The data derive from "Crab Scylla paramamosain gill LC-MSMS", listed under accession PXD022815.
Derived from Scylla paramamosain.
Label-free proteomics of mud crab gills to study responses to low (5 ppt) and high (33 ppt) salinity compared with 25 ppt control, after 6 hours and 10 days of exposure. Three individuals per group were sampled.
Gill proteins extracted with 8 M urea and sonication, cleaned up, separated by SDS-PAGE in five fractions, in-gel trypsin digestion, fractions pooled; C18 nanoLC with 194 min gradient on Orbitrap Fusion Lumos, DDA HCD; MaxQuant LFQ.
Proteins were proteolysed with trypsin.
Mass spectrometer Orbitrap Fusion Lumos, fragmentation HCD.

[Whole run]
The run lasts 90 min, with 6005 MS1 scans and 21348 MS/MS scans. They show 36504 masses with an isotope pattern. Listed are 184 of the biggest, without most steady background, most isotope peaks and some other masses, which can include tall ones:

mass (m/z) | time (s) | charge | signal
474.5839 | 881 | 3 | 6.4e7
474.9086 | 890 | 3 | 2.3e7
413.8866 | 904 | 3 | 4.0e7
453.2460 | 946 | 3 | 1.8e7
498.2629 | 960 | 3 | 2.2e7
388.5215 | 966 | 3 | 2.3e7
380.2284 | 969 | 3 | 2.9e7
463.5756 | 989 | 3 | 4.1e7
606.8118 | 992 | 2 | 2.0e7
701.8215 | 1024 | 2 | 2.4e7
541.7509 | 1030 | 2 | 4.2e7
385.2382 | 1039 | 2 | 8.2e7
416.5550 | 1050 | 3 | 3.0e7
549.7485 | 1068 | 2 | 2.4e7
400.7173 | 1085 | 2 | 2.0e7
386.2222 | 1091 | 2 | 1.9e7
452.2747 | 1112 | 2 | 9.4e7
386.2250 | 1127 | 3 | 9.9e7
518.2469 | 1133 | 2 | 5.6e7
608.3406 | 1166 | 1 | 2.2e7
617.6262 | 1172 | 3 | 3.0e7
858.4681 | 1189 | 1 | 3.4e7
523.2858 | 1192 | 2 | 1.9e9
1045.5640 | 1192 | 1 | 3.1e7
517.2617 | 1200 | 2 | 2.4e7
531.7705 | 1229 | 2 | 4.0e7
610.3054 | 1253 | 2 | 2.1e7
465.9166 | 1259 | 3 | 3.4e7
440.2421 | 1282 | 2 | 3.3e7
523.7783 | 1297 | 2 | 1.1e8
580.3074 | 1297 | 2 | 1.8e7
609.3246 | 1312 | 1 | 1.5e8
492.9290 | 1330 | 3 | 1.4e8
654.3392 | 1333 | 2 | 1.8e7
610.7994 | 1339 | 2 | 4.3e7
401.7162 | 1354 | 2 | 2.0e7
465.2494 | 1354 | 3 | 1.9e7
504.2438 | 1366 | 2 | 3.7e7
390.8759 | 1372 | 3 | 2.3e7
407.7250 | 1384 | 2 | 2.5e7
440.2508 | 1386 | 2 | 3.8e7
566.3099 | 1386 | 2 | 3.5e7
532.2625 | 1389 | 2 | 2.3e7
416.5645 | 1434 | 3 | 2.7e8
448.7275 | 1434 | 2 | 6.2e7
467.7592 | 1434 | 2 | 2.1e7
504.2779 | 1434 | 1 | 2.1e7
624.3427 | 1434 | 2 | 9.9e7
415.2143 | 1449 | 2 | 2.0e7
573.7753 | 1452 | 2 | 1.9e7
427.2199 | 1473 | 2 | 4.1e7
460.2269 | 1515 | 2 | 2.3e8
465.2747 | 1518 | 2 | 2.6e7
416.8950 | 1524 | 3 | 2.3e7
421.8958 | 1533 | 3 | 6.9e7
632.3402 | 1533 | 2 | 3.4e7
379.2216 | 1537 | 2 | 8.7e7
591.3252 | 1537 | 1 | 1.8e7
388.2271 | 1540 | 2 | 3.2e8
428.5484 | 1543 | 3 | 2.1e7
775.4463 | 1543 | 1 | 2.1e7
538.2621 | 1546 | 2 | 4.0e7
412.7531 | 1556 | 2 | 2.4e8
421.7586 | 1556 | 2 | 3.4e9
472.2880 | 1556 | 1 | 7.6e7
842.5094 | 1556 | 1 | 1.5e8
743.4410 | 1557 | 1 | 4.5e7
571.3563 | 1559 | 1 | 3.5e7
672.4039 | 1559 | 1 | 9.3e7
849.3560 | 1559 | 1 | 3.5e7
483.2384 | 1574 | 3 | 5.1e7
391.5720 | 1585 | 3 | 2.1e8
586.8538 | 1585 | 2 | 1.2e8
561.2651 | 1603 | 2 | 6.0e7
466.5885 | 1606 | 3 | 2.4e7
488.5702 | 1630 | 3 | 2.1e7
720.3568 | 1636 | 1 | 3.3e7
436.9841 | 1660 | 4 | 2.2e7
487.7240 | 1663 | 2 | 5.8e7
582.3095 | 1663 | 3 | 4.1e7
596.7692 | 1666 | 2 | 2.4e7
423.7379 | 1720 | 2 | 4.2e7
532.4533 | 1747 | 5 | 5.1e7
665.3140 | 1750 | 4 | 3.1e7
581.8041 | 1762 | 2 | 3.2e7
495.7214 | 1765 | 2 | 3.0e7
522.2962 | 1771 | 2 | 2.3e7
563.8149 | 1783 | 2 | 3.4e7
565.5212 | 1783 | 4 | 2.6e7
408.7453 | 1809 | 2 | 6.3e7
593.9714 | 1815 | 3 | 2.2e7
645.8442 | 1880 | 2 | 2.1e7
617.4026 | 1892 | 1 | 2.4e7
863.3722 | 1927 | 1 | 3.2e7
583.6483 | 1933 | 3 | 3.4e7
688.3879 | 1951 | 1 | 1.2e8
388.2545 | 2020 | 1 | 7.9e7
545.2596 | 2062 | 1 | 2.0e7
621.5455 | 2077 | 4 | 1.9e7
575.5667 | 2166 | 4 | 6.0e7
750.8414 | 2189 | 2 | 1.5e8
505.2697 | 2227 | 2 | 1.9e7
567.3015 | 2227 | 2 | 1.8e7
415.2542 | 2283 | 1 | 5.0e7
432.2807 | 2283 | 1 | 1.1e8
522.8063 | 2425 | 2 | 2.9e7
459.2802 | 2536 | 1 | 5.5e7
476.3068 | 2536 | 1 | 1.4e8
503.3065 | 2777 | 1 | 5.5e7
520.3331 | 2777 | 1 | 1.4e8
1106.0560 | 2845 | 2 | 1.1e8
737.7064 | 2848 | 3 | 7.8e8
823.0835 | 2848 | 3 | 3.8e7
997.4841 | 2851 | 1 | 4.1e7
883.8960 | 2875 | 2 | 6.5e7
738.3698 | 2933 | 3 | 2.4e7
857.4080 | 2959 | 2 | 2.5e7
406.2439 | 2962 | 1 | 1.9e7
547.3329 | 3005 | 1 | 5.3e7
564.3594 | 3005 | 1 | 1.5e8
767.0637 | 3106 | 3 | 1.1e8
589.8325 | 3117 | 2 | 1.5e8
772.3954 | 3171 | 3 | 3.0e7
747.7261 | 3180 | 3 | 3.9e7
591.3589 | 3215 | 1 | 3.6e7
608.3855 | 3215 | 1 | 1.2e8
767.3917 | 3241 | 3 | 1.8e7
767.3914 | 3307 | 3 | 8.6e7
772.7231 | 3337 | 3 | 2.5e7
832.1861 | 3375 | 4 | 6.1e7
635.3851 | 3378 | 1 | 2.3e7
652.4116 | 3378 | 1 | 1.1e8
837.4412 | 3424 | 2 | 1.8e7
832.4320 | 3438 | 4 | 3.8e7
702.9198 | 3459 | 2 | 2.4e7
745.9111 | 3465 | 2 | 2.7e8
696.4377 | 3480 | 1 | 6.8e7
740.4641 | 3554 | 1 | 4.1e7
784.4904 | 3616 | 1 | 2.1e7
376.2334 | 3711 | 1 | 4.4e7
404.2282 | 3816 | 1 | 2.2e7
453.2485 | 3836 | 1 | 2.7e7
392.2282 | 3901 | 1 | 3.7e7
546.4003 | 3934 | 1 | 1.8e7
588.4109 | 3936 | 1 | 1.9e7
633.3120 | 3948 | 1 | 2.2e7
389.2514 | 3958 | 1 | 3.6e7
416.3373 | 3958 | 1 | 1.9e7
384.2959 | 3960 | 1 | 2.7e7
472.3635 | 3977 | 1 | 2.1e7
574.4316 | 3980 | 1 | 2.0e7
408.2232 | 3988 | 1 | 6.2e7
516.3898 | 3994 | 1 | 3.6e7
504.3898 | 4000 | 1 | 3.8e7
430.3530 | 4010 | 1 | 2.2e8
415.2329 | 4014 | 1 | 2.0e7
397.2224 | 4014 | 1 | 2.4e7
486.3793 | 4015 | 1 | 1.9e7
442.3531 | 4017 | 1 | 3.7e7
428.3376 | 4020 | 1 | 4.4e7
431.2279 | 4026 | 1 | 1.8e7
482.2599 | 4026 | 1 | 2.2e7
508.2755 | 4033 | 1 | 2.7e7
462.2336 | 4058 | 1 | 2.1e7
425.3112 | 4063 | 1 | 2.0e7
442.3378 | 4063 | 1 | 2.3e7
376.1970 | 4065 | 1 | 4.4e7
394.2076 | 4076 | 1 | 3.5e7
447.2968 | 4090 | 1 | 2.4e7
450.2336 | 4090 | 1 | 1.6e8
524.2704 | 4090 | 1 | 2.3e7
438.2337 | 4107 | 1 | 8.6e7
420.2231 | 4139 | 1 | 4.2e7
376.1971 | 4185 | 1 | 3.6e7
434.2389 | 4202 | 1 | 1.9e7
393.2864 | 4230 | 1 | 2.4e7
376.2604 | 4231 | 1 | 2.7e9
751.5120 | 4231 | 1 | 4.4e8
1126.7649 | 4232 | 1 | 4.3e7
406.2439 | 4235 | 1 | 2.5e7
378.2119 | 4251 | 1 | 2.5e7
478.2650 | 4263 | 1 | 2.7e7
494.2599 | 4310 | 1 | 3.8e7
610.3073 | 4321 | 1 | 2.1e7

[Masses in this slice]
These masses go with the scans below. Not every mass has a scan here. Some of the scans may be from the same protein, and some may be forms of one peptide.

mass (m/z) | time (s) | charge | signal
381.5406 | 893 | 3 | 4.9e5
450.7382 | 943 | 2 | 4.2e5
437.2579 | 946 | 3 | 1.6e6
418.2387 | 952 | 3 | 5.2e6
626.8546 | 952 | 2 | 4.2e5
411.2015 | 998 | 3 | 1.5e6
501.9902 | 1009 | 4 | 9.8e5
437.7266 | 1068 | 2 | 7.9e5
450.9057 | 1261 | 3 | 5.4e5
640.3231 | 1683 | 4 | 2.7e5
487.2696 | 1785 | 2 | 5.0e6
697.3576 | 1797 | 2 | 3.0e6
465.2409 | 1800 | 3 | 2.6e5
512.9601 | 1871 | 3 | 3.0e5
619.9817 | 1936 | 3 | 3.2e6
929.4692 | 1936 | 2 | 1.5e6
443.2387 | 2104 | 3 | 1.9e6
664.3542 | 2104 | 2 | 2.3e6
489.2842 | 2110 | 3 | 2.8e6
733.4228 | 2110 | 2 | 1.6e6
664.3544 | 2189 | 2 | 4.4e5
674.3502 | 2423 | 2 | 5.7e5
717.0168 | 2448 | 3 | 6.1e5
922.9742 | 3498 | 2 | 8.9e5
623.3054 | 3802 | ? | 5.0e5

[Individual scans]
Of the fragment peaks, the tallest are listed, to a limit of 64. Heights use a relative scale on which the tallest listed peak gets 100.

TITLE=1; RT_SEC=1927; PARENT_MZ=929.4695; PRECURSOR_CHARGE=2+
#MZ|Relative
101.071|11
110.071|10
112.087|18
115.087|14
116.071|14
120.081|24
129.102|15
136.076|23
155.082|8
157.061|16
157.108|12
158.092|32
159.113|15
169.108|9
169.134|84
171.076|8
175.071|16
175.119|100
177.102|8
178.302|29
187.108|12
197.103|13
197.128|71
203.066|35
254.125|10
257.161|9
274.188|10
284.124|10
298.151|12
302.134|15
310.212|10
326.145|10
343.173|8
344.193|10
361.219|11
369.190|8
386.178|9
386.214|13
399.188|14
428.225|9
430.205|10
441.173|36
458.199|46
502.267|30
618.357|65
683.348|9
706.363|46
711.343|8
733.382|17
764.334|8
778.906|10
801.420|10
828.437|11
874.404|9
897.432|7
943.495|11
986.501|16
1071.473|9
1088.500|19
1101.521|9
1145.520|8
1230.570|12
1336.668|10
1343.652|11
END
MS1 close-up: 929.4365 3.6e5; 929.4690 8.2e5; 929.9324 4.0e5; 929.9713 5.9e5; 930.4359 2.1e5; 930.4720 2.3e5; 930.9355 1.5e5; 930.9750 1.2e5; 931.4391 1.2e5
Fragment assignments: y1 175.119, y2 274.188, y3 361.219, y6 618.357, y7 733.382, y9(2+) 502.267, y14(2+) 778.906, y15(2+) 828.437, b2 203.066, b3 302.134, b4 399.188, y1-18 157.108, y1-17 158.092, y2-17 257.161, y3-17 344.193, y9-17 986.501, y10-17 1101.521, y11-17 1230.570, y12-17 1343.652, b3-18 284.124, a2 175.071, int. PVI 310.212, int. DNR 386.178, int. RDGT 430.205, R-17 immonium 112.087
Call: SDVPVIEDNRDGTVSVR (99%)
From: Filamin-A (O3P69_013002, A0AAW0TTV3)

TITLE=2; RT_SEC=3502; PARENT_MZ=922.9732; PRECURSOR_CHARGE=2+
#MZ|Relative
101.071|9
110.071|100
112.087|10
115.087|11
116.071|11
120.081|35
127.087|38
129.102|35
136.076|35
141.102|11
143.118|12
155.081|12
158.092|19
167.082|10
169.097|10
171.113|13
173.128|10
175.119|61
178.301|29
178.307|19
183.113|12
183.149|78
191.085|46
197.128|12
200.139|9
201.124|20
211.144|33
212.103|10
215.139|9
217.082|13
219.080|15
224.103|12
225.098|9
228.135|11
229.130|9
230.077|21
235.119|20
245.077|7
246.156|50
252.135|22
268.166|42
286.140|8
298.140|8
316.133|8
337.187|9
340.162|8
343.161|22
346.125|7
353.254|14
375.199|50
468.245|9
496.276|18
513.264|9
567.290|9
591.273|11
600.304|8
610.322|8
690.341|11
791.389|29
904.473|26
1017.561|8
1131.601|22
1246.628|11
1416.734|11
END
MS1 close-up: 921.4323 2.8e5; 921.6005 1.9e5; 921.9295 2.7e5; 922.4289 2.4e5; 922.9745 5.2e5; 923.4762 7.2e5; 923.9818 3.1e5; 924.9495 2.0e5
Fragment assignments: y1 175.119, y2 246.156, y3 375.199, y5 591.273, y6 690.341, y7 791.389, y8 904.473, y9 1017.561, y10 1131.601, y11 1246.628, y13 1416.734, b2 219.080, b3 316.133, y1-17 158.092, y2-17 229.130, b2-64 155.081, b3-64 252.135, a2 191.085, int. PLG 268.166, int. GLD 286.140, int. LDN 343.161, int. TDE 346.125, int. PLGLD 496.276, int. PLGLDN 610.322, R-17 immonium 112.087
Call: M(ox)APLGLDNLITVTDEAR (99%)
From: Class II aldolase/adducin N-terminal domain-containing protein (O3P69_017612, A0AAW0TXE0)

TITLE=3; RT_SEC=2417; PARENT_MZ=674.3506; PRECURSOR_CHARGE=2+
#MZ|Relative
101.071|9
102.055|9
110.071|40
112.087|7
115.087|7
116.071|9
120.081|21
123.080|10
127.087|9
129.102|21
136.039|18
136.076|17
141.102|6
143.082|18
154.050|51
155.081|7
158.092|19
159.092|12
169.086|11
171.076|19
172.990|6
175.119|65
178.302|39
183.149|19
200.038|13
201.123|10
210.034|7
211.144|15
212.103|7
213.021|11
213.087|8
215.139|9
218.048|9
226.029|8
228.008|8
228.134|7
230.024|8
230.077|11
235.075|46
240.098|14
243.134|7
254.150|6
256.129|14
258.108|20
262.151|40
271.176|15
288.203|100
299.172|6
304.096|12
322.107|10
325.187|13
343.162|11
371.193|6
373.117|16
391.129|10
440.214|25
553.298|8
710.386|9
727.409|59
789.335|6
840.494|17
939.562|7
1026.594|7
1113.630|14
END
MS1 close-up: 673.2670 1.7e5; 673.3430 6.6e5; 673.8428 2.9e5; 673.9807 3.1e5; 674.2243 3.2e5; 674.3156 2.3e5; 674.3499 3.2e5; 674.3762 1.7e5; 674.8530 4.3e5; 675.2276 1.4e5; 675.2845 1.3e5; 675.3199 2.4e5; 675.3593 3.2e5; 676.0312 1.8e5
Fragment assignments: y1 175.119, y2 288.203, y6 727.409, y7 840.494, y8 939.562, y9 1026.594, y10 1113.630, b2 235.075, b3 322.107, y1-17 158.092, y2-17 271.176, y6-17 710.386, b2-64 171.076, b3-64 258.108, b3-18 304.096, b4-18 391.129, int. PIN 325.187, int. IND 343.162, int. PIND 440.214, int. PINDI 553.298, R-17 immonium 112.087
Call: SM(ox)SSVIPINDIR (99%)
From: Class II aldolase/adducin N-terminal domain-containing protein (O3P69_017612, A0AAW0TXE0)

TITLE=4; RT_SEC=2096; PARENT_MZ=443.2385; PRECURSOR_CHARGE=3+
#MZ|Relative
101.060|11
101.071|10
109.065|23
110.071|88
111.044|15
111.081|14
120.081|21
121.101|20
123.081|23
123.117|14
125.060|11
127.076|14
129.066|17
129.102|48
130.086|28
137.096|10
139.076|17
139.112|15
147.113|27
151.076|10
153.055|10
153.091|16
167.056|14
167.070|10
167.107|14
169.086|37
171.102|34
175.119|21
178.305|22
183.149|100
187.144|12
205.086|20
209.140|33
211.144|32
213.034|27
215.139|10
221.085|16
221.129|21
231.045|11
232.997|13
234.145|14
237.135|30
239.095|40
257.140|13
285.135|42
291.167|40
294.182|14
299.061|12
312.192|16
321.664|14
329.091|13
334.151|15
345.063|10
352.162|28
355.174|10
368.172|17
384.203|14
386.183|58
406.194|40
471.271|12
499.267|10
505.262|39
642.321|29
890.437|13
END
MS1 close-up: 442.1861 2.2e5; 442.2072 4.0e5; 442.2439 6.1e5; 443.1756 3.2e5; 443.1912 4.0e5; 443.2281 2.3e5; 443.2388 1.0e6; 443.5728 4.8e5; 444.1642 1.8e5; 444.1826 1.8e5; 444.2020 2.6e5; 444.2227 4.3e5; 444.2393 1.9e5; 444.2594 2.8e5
Fragment assignments: y1 147.113, y2 234.145, y3 291.167, y4 406.194, y5 505.262, y6 642.321, y6(2+) 321.664, y8 890.437, b2 129.066, y1-18 129.102, y1-17 130.086, a2 101.071, int. PLT-18 294.182, int. PLT 312.192, int. HVD 352.162, int. TFH-18 368.172, int. FHV 384.203, int. TFH 386.183, int. LTFH 499.267, H immonium 110.071, F immonium 120.081
Call: AGVPLTFHVDGSK (99%)
From: Filamin-A (O3P69_013002, A0AAW0TTV3)

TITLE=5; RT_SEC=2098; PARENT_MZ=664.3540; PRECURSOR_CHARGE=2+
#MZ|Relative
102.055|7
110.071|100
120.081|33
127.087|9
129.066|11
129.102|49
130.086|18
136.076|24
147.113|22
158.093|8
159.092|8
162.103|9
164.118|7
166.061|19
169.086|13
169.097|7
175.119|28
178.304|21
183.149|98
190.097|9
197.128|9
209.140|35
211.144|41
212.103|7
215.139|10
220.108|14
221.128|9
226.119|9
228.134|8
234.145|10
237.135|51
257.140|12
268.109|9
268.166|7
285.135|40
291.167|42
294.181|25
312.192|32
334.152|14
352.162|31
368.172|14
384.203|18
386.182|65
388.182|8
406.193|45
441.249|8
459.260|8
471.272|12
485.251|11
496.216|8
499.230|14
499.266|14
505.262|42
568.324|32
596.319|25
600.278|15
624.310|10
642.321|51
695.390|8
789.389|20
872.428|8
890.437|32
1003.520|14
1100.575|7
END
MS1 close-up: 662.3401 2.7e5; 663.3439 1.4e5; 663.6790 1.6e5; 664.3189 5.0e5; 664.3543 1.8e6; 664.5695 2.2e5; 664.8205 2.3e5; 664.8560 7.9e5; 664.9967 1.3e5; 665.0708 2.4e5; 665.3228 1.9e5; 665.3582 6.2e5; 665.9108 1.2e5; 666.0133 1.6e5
Same neutral mass as scan 4, at another charge and at about the same time. The peaks in common include scan 4's b2, y1, y2, y3, y4, y5, y6 and y8.
Fragment assignments: y1 147.113, y2 234.145, y3 291.167, y4 406.193, y5 505.262, y6 642.321, y7 789.389, y8 890.437, y9 1003.520, y10 1100.575, b2 129.066, b3 228.134, y1-18 129.102, y1-17 130.086, y4-18 388.182, y6-18 624.310, y8-18 872.428, int. PLT-18 294.181, int. PLT 312.192, int. HVD 352.162, int. TFH-18 368.172, int. FHV 384.203, int. TFH 386.182, int. PLTF 459.260, int. TFHV 485.251, int. FHVD 499.230, int. LTFH 499.266, int. PLTFH 596.319, int. PLTFHV 695.390, H immonium 110.071, F immonium 120.081
Call: AGVPLTFHVDGSK (99%)
From: Filamin-A (O3P69_013002, A0AAW0TTV3)

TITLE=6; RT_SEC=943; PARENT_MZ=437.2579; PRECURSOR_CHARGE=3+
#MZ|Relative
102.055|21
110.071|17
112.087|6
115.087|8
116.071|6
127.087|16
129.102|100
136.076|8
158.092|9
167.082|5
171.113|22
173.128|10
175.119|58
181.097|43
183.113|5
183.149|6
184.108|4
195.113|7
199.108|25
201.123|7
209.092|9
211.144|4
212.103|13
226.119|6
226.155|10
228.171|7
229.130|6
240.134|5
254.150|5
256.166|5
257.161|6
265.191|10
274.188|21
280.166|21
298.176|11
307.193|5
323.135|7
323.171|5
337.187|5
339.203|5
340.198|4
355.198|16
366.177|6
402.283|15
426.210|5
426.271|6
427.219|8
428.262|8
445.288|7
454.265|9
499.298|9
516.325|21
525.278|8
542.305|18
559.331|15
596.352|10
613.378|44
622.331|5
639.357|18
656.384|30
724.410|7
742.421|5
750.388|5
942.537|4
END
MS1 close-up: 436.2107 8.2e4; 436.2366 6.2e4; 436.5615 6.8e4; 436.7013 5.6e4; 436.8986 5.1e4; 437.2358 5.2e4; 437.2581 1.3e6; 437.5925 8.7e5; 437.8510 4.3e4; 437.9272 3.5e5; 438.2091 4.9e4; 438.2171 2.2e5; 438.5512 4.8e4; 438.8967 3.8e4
Fragment assignments: -
Call: no confident match

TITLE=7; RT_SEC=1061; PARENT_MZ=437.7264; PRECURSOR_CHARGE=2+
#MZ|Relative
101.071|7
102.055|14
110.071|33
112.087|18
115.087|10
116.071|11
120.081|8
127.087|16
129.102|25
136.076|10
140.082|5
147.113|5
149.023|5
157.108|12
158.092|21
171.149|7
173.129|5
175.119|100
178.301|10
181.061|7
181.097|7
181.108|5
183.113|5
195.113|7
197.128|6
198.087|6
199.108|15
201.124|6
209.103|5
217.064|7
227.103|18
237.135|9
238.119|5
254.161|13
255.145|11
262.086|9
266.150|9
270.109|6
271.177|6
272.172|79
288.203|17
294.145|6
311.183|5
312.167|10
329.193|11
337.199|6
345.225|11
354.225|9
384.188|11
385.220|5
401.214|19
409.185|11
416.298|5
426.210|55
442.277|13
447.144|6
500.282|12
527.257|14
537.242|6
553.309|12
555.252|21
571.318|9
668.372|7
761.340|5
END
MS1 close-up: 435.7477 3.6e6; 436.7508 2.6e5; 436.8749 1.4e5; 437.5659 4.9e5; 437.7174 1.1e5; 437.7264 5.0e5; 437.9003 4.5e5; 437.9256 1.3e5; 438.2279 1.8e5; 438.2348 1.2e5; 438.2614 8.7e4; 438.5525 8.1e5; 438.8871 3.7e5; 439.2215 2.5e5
Fragment assignments: y1 175.119, y3 401.214, y4 500.282, b2 262.086, y1-18 157.108, y1-17 158.092, y3-17 384.188, b2-64 198.087, E immonium 102.055, R-17 immonium 112.087
Call: M(ox)NIVPER (95%)
From: Class II aldolase/adducin N-terminal domain-containing protein (O3P69_017612, A0AAW0TXE0)

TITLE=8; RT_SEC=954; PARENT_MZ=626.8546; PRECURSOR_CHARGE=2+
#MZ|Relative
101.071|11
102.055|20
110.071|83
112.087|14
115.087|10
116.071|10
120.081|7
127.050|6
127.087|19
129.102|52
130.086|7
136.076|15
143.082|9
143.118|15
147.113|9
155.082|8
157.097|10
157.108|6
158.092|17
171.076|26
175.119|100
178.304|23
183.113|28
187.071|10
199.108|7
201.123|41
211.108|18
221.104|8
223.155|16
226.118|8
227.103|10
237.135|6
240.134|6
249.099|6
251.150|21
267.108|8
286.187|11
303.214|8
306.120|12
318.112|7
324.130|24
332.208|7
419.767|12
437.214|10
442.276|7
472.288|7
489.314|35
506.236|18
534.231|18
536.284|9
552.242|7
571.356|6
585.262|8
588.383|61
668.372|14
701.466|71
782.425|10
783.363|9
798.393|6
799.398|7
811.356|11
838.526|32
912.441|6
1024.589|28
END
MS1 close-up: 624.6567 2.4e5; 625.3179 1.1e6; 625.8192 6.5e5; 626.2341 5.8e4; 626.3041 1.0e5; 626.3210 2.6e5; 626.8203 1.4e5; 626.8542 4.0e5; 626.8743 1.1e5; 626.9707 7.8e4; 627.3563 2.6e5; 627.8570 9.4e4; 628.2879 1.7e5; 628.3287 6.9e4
Fragment assignments: y1 175.119, y2 303.214, y4 489.314, y5 588.383, y6 701.466, y7 838.526, y7(2+) 419.767, y9 1024.589, b5 552.242, y1-18 157.108, y1-17 158.092, y2-17 286.187, y4-17 472.288, y5-17 571.356, b2-18 211.108, b5-18 534.231, a1 102.055, a2 201.123, int. VG-28 129.102, int. VG 157.097, int. GE 187.071, int. HL-28 223.155, int. EH-18 249.099, int. HL 251.150, int. EH 267.108, int. GEH-18 306.120, int. GEH 324.130, int. GEHL 437.214, H immonium 110.071, R-17 immonium 112.087
Call: EVGEHLVSVKR (99%)
From: Filamin-A (O3P69_013002, A0AAW0TTV3)

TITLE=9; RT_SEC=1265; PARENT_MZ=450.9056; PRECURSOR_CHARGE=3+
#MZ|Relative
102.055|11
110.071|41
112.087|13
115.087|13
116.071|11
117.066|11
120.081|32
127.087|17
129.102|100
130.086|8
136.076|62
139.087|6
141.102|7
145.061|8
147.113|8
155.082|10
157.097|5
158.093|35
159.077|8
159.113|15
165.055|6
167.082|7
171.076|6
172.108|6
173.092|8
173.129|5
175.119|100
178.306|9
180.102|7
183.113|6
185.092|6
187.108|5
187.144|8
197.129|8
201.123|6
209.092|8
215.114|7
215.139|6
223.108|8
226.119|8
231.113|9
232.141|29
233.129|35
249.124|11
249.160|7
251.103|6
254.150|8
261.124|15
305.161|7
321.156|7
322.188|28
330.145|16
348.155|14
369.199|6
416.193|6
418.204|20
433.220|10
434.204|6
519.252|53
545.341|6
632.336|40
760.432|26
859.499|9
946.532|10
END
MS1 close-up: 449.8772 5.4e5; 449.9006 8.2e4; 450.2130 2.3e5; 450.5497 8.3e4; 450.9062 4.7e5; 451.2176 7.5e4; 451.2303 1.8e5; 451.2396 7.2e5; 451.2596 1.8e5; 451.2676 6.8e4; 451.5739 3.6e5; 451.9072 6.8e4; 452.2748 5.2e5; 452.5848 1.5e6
Fragment assignments: y1 175.119, y2 232.141, y4 418.204, y5 519.252, y6 632.336, y7 760.432, y8 859.499, y9 946.532, b2 145.061, y1-17 158.093, y2-17 215.114, a2 117.066, int. SPY-18 330.145, int. SPY 348.155, E immonium 102.055, R-17 immonium 112.087, Y immonium 136.076
Call: GSPYSVKITGEGR (99%)
From: Filamin-A (O3P69_013002, A0AAW0TTV3)

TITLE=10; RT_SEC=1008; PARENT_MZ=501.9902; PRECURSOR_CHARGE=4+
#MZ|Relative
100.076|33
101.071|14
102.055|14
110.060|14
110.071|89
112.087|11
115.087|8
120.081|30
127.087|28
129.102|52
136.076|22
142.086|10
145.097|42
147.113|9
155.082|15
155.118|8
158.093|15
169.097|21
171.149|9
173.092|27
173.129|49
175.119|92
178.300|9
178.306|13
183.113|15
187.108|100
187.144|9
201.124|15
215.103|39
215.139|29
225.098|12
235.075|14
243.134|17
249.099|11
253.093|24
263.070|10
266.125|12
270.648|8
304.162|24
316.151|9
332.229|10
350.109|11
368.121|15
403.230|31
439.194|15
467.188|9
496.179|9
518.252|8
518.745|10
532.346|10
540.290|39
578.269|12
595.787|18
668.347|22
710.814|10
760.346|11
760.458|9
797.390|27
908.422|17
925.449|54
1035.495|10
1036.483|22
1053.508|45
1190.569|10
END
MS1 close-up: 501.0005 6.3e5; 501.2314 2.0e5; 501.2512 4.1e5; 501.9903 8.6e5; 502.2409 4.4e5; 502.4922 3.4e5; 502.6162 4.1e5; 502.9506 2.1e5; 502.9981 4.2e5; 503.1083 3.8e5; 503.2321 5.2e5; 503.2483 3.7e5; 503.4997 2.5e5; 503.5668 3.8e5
Fragment assignments: y1 175.119, y2 304.162, y3 403.230, y4 540.290, y4(2+) 270.648, y5 668.347, y6 797.390, y7 925.449, y8 1053.508, y9 1190.569, y9(2+) 595.787, y11(2+) 710.814, y12(2+) 760.346, b2 173.092, y1-17 158.093, y7-17 908.422, y8-18 1035.495, y8-17 1036.483, y8-18(2+) 518.252, y8-17(2+) 518.745, b2-18 155.082, a2 145.097, int. TV-28 173.129, int. TV-18 183.113, int. VD-28 187.108, int. TV 201.124, int. VD 215.103, int. DH-28 225.098, int. DH 253.093, int. HQ 266.125, int. TVD 316.151, int. DDH 368.121, int. VDDH 467.188, int. DDHQ 496.179, Q immonium 101.071, E immonium 102.055, H immonium 110.071, R-17 immonium 112.087
Call: ATVDVVDDHQQEQHVER (99%)
From: Class II aldolase/adducin N-terminal domain-containing protein (O3P69_017612, A0AAW0TXE0)

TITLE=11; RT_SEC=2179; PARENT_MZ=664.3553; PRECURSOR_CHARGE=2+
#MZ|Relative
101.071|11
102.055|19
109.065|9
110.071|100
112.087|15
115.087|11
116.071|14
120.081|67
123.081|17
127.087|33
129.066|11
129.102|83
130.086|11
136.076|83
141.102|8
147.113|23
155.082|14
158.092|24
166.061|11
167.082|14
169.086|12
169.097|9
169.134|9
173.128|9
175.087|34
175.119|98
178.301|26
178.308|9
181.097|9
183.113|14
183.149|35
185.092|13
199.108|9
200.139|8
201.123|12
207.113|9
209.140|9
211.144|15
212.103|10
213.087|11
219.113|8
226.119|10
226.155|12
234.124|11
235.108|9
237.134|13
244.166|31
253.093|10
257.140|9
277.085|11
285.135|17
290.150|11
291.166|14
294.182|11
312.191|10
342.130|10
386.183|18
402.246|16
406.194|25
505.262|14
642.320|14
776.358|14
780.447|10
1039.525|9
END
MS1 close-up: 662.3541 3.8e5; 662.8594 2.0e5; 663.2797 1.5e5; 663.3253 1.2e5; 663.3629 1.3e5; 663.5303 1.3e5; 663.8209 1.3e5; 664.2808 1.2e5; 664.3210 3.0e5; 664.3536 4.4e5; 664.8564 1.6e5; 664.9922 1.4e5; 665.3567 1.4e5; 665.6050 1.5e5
Same neutral mass as scan 4, in a different charge state. Recurring here: that scan's b2, y1, y3, y4, y5 and y6.
Fragment assignments: y1 147.113, y3 291.166, y4 406.194, y5 505.262, y6 642.320, b2 129.066, y1-18 129.102, y1-17 130.086, a2 101.071, a3 200.139, int. PLT-18 294.182, int. PLT 312.191, int. TFH 386.183, H immonium 110.071, F immonium 120.081
Call: AGVPLTFHVDGSK (98%)
From: Filamin-A (O3P69_013002, A0AAW0TTV3)

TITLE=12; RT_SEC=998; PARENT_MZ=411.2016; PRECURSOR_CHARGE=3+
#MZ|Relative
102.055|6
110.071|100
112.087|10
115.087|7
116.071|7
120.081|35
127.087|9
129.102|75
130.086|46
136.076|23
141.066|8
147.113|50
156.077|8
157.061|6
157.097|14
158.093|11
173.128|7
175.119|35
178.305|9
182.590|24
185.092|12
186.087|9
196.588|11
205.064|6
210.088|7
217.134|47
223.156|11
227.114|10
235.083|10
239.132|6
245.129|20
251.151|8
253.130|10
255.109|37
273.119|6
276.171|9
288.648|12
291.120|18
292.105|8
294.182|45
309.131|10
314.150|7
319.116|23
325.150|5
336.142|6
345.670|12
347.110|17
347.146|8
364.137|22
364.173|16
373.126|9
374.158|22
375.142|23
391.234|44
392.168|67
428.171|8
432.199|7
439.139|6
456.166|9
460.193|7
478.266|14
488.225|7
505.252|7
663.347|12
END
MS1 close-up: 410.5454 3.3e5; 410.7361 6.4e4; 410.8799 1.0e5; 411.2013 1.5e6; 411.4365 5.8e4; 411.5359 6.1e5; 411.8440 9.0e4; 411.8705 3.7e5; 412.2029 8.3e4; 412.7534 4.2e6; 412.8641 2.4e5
Fragment assignments: y1 147.113, y2 294.182, y3 391.234, y4 478.266, y6 663.347, b2 205.064, b4 456.166, y1-18 129.102, y1-17 130.086, y2-18 276.171, b2-64 141.066, b3-64 255.109, b4-64 392.168, b4-17 439.139, b5-64 505.252, a4 428.171, int. ANS 273.119, int. GNH 309.131, H immonium 110.071, F immonium 120.081
Call: M(ox)GNHIANSPFK (99%)
From: Filamin-A (O3P69_013002, A0AAW0TTV3)

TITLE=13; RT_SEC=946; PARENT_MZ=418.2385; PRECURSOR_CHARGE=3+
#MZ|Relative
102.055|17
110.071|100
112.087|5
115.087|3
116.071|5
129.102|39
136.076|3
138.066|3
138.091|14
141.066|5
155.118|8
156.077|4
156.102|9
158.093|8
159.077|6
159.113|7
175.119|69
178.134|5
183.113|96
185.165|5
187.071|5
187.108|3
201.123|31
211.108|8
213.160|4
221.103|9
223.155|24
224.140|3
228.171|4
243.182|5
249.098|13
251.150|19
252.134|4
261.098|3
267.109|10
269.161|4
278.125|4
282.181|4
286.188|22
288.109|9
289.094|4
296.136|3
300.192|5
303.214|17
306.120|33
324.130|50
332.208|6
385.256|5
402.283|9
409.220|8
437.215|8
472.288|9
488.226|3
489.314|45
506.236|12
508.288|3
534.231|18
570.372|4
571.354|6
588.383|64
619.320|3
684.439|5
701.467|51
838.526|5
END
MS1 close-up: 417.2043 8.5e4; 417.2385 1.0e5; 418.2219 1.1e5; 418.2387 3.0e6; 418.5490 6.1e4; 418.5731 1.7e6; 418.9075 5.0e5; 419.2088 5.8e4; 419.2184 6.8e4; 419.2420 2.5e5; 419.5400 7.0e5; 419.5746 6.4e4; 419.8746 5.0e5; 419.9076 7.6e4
Same neutral mass as scan 8, at another charge and at about the same time. The peaks in common include that scan's y1, y2, y4, y5, y6 and y7.
Fragment assignments: y1 175.119, y2 303.214, y3 402.283, y4 489.314, y5 588.383, y6 701.467, y7 838.526, y1-17 158.093, y2-17 286.188, y3-17 385.256, y4-17 472.288, y5-18 570.372, y5-17 571.354, y6-17 684.439, b2-18 211.108, b5-18 534.231, a1 102.055, a2 201.123, int. GE-28 159.077, int. VS-28 159.113, int. LV-28 185.165, int. GE 187.071, int. VS 187.108, int. LV 213.160, int. HL-28 223.155, int. VK 228.171, int. EH-18 249.098, int. HL 251.150, int. EH 267.109, int. LVS-18 282.181, int. LVS 300.192, int. GEH-18 306.120, int. GEH 324.130, int. GEHL 437.215, H immonium 110.071, R-17 immonium 112.087
Call: EVGEHLVSVKR (99%)
From: Filamin-A (O3P69_013002, A0AAW0TTV3)

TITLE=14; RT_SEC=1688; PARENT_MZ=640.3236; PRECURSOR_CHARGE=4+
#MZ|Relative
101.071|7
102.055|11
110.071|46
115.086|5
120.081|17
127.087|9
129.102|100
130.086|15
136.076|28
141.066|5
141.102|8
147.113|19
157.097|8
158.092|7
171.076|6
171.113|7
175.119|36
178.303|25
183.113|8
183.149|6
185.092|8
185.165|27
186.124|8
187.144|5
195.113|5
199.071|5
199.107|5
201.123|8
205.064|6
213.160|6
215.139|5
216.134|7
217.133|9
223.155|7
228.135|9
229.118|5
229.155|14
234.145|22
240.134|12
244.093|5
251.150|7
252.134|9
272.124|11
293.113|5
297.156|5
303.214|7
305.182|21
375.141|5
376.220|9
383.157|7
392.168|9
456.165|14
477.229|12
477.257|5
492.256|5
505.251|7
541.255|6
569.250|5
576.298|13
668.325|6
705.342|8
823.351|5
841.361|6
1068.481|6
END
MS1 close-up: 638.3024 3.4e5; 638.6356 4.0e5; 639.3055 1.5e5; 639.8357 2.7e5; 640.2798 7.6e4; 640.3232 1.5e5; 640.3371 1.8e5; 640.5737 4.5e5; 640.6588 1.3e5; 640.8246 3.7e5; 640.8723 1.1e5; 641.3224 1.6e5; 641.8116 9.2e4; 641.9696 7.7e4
Relative to scan 12, this peptide measures about 1326.68 Da heavier. Recurring here: that scan's b2, b4 and y1.
Fragment assignments: y1 147.113, y2 234.145, y3 305.182, y5 477.229, y6 576.298, y7 705.342, b2 205.064, b4 456.165, b5 569.250, b8 841.361, y1-18 129.102, y1-17 130.086, y2-18 216.134, b2-64 141.066, b4-64 392.168, b5-64 505.251, b8-18 823.351, a5 541.255, int. GDA 244.093, int. VGD 272.124, E immonium 102.055, H immonium 110.071, F immonium 120.081
Call: M(ox)GNHIANSPFKINVGEKEVGDASK (90%)
From: Filamin-A (O3P69_013002, A0AAW0TTV3)

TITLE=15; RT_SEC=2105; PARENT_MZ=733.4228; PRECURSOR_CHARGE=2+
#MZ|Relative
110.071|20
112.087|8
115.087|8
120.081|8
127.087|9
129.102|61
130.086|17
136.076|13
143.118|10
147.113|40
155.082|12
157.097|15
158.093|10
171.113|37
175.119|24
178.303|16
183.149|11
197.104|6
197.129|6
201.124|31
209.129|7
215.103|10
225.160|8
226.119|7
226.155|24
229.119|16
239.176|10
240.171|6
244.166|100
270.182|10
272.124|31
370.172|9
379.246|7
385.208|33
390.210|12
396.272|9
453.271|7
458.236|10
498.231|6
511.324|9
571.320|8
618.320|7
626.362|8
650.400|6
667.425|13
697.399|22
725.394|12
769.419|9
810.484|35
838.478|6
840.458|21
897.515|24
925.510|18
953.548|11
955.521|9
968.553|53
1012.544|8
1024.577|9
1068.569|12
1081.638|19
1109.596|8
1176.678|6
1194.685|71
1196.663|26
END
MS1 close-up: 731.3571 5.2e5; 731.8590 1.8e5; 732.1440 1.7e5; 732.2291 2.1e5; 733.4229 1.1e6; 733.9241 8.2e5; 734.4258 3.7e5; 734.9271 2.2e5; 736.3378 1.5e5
Fragment assignments: y1 147.113, y2 244.166, y5 511.324, y6 667.425, y8 897.515, y9 968.553, y10 1081.638, y11 1196.663, b2 171.113, b3 270.182, b4 385.208, b9 955.521, b10 1012.544, b11 1109.596, y1-18 129.102, y1-17 130.086, y2-18 226.155, y6-17 650.400, a2 143.118, int. GVD 272.124, int. ATER 458.236, R-17 immonium 112.087
Call: LGVDIATERGPIPK (99%)
From: Filamin-A (O3P69_013002, A0AAW0TTV3)

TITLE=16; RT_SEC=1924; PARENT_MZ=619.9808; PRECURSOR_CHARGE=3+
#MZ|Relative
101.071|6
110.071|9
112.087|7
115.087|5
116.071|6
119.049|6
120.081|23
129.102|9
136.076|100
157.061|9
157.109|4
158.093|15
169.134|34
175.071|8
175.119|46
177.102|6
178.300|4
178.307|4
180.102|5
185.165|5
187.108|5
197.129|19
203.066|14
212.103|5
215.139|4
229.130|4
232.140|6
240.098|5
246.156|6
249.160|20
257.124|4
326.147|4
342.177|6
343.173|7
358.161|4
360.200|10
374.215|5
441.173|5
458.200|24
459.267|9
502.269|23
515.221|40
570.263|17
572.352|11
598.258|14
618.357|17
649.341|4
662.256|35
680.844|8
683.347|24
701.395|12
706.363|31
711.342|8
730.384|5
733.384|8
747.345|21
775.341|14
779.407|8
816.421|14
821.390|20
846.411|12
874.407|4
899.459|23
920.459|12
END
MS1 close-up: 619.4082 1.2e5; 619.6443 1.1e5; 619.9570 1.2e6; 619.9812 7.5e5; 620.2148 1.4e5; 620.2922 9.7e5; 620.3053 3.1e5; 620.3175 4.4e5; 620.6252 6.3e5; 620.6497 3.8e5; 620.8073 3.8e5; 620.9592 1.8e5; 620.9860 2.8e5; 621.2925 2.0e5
Same neutral mass as scan 1, at another charge and at about the same time. Shared peaks include that scan's b2, y1, y6, y7 and y9(2+).
Fragment assignments: y1 175.119, y6 618.357, y7 733.384, y9(2+) 502.269, y12(2+) 680.844, y13(2+) 730.384, b2 203.066, y1-18 157.109, y1-17 158.093, a2 175.071, R-17 immonium 112.087
Call: SDVPVIEDNRDGTVSVR (90%)
From: Filamin-A (O3P69_013002, A0AAW0TTV3)
Further peaks fit a co-eluting peptide: RGEDGM(ox)LYVDGFQQAR [z=3] - y2 246.156, b3 343.173, y3 374.215, b4 458.200, b5 515.221, y5 649.341, b6 662.256, y6 706.363, b7 775.341, y7 821.390, y8 920.459

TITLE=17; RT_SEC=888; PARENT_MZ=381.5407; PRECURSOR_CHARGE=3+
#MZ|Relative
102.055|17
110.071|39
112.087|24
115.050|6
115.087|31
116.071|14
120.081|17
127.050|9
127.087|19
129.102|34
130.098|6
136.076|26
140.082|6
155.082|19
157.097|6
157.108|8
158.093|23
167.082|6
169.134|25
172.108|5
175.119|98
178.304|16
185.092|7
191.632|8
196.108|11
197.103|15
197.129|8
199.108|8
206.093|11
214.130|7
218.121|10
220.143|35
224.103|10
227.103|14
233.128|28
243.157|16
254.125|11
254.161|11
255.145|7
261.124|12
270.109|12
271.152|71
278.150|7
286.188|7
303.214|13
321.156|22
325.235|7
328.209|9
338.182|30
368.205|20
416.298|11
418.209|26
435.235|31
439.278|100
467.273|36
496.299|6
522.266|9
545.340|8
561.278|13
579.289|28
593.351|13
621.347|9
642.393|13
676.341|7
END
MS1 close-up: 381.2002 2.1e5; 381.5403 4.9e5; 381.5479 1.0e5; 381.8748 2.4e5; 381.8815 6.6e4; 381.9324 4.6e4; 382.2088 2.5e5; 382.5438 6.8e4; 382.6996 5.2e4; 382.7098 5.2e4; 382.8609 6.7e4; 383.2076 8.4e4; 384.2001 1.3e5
Fragment assignments: y1 175.119, y2 338.182, y3 435.235, y3(2+) 218.121, y4 522.266, y5 579.289, y6 676.341, b2 115.050, b3 271.152, b4 368.205, b5 467.273, b7 621.347, y1-18 157.108, y1-17 158.093, y2-17 321.156, y3-17 418.209, y5-18 561.278, b3-17 254.125, a3 243.157, a5 439.278, a7 593.351, int. PG-28 127.087, int. PG 155.082, int. SP-28 157.097, int. SP-18 167.082, int. PV-28 169.134, int. SP 185.092, int. PV 197.129, int. GR 214.130, int. PY-28 233.128, int. RP 254.161, int. PY 261.124, R-17 immonium 112.087, Y immonium 136.076
Call: GGRPVPGSPYR (99%)
From: Filamin-A (O3P69_013002, A0AAW0TTV3)

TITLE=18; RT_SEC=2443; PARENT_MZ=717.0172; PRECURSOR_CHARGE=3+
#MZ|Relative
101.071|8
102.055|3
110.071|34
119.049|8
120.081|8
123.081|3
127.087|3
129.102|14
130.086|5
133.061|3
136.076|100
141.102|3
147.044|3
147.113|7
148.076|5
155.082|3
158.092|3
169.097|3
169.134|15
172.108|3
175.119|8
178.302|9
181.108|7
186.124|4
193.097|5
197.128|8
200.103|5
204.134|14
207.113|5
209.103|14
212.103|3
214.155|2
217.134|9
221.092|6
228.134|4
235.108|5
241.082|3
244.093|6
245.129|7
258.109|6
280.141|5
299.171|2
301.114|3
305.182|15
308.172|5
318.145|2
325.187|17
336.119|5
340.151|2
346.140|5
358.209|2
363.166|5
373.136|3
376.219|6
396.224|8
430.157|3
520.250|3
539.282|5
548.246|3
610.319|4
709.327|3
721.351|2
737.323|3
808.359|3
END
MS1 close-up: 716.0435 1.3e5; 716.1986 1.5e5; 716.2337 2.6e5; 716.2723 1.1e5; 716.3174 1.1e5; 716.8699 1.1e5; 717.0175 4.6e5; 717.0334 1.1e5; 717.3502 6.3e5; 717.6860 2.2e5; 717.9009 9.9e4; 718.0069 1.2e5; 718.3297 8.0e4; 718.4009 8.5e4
Fragment assignments: y1 147.113, y2 204.134, y3 305.182, y4 376.219, y5 539.282, y6 610.319, b2 221.092, b3 336.119, y1-18 129.102, y1-17 130.086, y2-18 186.124, y4-18 358.209, y7-17 721.351, a2 193.097, int. AP-28 141.102, int. AP 169.097, int. PV-28 169.134, int. QA-28 172.108, int. AH-28 181.108, int. PV 197.128, int. QA 200.103, int. AY-28 207.113, int. AH 209.103, int. PF-28 217.134, int. VQ 228.134, int. AY 235.108, int. DQ 244.093, int. PF 245.129, int. QE 258.109, int. AHA 280.141, int. VQA 299.171, int. GDQ 301.114, int. VAH 308.172, int. PVQ 325.187, int. QAY 363.166, int. DQE 373.136, int. PVQA 396.224, int. GDQE 430.157, Q immonium 101.071, E immonium 102.055, H immonium 110.071, F immonium 120.081, Y immonium 136.076
Call: YGDQEVAHAPFPVQAYATGK (90%)
From: Filamin-A (O3P69_013002, A0AAW0TTV3)

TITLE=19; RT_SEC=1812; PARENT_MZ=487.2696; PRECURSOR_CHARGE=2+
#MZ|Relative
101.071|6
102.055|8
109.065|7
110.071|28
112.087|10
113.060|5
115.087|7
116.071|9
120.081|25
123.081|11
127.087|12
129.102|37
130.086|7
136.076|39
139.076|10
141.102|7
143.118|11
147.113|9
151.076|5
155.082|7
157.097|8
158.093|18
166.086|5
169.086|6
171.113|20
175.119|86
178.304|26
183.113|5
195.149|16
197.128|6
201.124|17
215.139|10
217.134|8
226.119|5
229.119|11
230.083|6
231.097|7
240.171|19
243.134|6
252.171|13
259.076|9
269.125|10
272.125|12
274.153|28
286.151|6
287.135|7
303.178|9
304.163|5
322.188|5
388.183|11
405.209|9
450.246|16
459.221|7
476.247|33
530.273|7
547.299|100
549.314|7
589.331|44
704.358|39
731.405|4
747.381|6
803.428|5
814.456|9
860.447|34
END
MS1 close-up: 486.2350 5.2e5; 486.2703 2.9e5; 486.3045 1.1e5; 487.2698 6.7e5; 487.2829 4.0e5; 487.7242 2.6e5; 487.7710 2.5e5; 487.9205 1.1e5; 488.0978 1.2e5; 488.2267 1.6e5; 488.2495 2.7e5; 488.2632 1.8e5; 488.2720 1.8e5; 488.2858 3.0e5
Compared with scan 15, the neutral mass is about 492.31 Da lighter. The peaks in common include scan 15's b2. Moved by the same mass: that scan's y6 to 175.119 (y1 here), y8 to 405.209 (y3 here), y9 to 476.247 (y4 here), y10 to 589.331 (y5 here), y11 to 704.358 (y6 here).
Fragment assignments: y1 175.119, y2 304.163, y3 405.209, y4 476.247, y5 589.331, y6 704.358, y7 803.428, y8 860.447, b2 171.113, y1-17 158.093, y2-18 286.151, y2-17 287.135, y3-17 388.183, y4-17 459.221, b3-18 252.171, a2 143.118, int. GVD 272.125, E immonium 102.055, R-17 immonium 112.087
Call: LGVDIATER (99%)
From: Filamin-A (O3P69_013002, A0AAW0TTV3)

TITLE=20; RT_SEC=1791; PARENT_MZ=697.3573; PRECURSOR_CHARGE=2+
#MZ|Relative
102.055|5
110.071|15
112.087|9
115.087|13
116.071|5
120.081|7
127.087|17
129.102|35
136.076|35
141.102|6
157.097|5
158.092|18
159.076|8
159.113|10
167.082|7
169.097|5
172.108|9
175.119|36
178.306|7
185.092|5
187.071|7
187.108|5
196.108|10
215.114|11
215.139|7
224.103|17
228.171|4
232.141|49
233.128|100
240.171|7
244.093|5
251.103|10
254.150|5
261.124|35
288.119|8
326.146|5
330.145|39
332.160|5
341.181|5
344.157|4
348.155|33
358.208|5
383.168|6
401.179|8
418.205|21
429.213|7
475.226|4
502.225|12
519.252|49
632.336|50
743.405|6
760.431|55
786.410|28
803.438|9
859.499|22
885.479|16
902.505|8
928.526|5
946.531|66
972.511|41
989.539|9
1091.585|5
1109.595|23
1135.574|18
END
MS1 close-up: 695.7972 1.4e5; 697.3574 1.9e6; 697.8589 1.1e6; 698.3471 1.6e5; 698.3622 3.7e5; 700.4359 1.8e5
Relative to scan 9, this peptide measures about 43.01 Da heavier. Shared peaks include scan 9's y1, y2, y4, y5, y6, y7, y8 and y9.
Fragment assignments: y1 175.119, y2 232.141, y4 418.205, y5 519.252, y6 632.336, y7 760.431, y8 859.499, y9 946.531, y10 1109.595, y1-17 158.092, y2-17 215.114, y3-17 344.157, y4-17 401.179, y5-17 502.225, y7-17 743.405, y9-18 928.526, y10-18 1091.585, int. SP-28 157.097, int. TG 159.076, int. SV-28 159.113, int. SP-18 167.082, int. SV-18 169.097, int. SP 185.092, int. GE 187.071, int. SV 187.108, int. IT 215.139, int. VK 228.171, int. PY-28 233.128, int. GEG 244.093, int. YS 251.103, int. PY 261.124, int. TGE 288.119, int. SPY-18 330.145, int. SPY 348.155, E immonium 102.055, R-17 immonium 112.087, Y immonium 136.076
Call: (carb)-GSPYSVKITGEGR (85%)
From: Filamin-A (O3P69_013002, A0AAW0TTV3)

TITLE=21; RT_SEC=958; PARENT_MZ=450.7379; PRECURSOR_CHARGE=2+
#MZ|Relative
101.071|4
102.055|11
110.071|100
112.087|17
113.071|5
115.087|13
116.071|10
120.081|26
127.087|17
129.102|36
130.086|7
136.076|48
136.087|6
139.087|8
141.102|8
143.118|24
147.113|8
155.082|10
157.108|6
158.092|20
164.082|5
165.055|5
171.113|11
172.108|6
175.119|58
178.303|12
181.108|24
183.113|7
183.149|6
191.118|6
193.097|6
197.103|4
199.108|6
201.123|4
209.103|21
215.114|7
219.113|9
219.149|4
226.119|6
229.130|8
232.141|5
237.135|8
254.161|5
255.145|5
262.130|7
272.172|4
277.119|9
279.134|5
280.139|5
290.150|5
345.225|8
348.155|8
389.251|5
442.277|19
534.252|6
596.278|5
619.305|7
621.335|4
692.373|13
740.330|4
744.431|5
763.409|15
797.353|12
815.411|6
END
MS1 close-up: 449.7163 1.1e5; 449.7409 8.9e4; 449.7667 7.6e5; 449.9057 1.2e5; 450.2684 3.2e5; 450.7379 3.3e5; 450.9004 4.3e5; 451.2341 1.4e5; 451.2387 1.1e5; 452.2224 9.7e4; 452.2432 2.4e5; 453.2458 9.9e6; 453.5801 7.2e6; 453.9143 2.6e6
Fragment assignments: y1 175.119, y3 345.225, y5 621.335, y6 692.373, y7 763.409, b2 209.103, b3 280.139, y1-18 157.108, y1-17 158.092, y2-17 229.130, b3-18 262.130, a2 181.108, int. AAF 290.150, int. AFE 348.155, E immonium 102.055, H immonium 110.071, R-17 immonium 112.087, F immonium 120.081
Call: HAAFEVAR (98%)
From: Class II aldolase/adducin N-terminal domain-containing protein (O3P69_017612, A0AAW0TXE0)

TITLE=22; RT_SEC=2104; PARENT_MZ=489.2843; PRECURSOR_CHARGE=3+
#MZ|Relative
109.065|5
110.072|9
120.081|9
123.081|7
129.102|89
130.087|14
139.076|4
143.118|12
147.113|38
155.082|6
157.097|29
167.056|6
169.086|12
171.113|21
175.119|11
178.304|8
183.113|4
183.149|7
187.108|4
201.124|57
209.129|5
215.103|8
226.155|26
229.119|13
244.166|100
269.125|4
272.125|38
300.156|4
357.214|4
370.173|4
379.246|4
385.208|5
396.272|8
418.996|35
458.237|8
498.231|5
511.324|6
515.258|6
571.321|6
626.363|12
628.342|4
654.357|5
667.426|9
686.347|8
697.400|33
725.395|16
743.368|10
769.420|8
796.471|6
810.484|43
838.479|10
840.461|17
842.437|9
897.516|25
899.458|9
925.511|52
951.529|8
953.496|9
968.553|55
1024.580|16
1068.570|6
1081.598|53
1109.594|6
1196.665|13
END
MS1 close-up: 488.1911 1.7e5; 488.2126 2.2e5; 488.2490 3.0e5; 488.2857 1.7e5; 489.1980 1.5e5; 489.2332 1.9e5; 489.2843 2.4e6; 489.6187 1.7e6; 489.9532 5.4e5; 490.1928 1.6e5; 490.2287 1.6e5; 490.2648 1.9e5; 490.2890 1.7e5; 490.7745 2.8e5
The same neutral mass as scan 15, at another charge and at about the same time. Shared peaks include scan 15's b11, y1, y2, y5, y6, y8, y9 and y11.
Fragment assignments: y1 147.113, y2 244.166, y5 511.324, y6 667.426, y7 796.471, y8 897.516, y9 968.553, y11 1196.665, b2 171.113, b4 385.208, b11 1109.594, y1-18 129.102, y1-17 130.087, y2-18 226.155, y9-17 951.529, a2 143.118, a4 357.214, a11 1081.598, int. GVD 272.125, int. DIA 300.156, int. ATER 458.237
Call: LGVDIATERGPIPK (99%)
From: Filamin-A (O3P69_013002, A0AAW0TTV3)

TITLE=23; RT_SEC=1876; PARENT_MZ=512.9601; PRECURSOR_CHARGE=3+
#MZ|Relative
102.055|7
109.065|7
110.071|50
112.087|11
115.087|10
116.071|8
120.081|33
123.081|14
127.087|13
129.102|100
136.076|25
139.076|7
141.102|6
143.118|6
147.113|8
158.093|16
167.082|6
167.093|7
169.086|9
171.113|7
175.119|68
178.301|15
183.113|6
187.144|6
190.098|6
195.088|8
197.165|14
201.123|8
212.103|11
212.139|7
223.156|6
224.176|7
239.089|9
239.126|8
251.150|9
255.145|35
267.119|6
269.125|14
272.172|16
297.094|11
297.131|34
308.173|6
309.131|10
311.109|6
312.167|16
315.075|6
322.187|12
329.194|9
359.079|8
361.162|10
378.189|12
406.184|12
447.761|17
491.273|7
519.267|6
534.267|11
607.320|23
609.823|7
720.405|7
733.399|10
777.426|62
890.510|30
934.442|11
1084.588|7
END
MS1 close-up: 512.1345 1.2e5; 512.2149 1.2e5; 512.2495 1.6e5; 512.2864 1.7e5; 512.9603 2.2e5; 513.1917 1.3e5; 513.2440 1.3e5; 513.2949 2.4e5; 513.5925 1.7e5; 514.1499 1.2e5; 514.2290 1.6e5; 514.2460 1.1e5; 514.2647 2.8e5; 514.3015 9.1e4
Fragment assignments: y1 175.119, y2 272.172, y5 607.320, y6 720.405, y7 777.426, y8 890.510, y10 1084.588, y1-17 158.093, y2-17 255.145, b2-18 224.176, int. PNG 269.125, int. GHL 308.173, int. NGH 309.131, int. PNGH 406.184, int. PNGHL 519.267, H immonium 110.071, R-17 immonium 112.087, F immonium 120.081
Call: KLPNGHLGISFTPR (99%)
From: Filamin-A (O3P69_013002, A0AAW0TTV3)

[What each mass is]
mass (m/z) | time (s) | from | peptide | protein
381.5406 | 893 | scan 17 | GGRPVPGSPYR | Filamin-A (A0AAW0TTV3)
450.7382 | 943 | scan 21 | HAAFEVAR | Class II aldolase/adducin N-terminal domain-containing protein (A0AAW0TXE0)
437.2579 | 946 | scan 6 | unknown | -
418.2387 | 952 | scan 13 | EVGEHLVSVKR | Filamin-A (A0AAW0TTV3)
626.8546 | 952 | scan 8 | EVGEHLVSVKR | Filamin-A (A0AAW0TTV3)
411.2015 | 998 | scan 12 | M(ox)GNHIANSPFK | Filamin-A (A0AAW0TTV3)
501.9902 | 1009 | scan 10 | ATVDVVDDHQQEQHVER | Class II aldolase/adducin N-terminal domain-containing protein (A0AAW0TXE0)
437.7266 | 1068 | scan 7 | M(ox)NIVPER | Class II aldolase/adducin N-terminal domain-containing protein (A0AAW0TXE0)
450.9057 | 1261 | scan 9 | GSPYSVKITGEGR | Filamin-A (A0AAW0TTV3)
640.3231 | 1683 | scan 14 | M(ox)GNHIANSPFKINVGEKEVGDASK | Filamin-A (A0AAW0TTV3)
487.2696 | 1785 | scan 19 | LGVDIATER | Filamin-A (A0AAW0TTV3)
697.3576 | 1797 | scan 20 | (carb)-GSPYSVKITGEGR | Filamin-A (A0AAW0TTV3)
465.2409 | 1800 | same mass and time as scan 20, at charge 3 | (carb)-GSPYSVKITGEGR | Filamin-A (A0AAW0TTV3)
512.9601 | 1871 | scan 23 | KLPNGHLGISFTPR | Filamin-A (A0AAW0TTV3)
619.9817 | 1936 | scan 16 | SDVPVIEDNRDGTVSVR | Filamin-A (A0AAW0TTV3)
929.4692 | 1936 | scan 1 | SDVPVIEDNRDGTVSVR | Filamin-A (A0AAW0TTV3)
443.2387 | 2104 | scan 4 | AGVPLTFHVDGSK | Filamin-A (A0AAW0TTV3)
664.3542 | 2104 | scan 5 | AGVPLTFHVDGSK | Filamin-A (A0AAW0TTV3)
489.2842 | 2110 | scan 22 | LGVDIATERGPIPK | Filamin-A (A0AAW0TTV3)
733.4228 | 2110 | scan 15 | LGVDIATERGPIPK | Filamin-A (A0AAW0TTV3)
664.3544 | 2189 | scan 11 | AGVPLTFHVDGSK | Filamin-A (A0AAW0TTV3)
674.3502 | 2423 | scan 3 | SM(ox)SSVIPINDIR | Class II aldolase/adducin N-terminal domain-containing protein (A0AAW0TXE0)
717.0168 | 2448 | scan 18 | YGDQEVAHAPFPVQAYATGK | Filamin-A (A0AAW0TTV3)
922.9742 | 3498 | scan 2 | M(ox)APLGLDNLITVTDEAR | Class II aldolase/adducin N-terminal domain-containing protein (A0AAW0TXE0)
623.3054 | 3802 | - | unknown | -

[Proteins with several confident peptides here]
- Scans 1, 4, 5, 8, 9, 11, 12, 13, 14, 15, 16, 17, 18, 19, 20, 22 and 23: 11 peptides of Filamin-A (O3P69_013002, A0AAW0TTV3). These scans cover residues 105-117, 123-136, 168-178, 264-283, 425-441, 561-573 and 618-666 of its 1265 residues.
- Scans 2, 3, 7, 10 and 21: 5 peptides of Class II aldolase/adducin N-terminal domain-containing protein (O3P69_017612, A0AAW0TXE0). These scans cover residues 110-121, 321-345 and 617-640 of its 898 residues.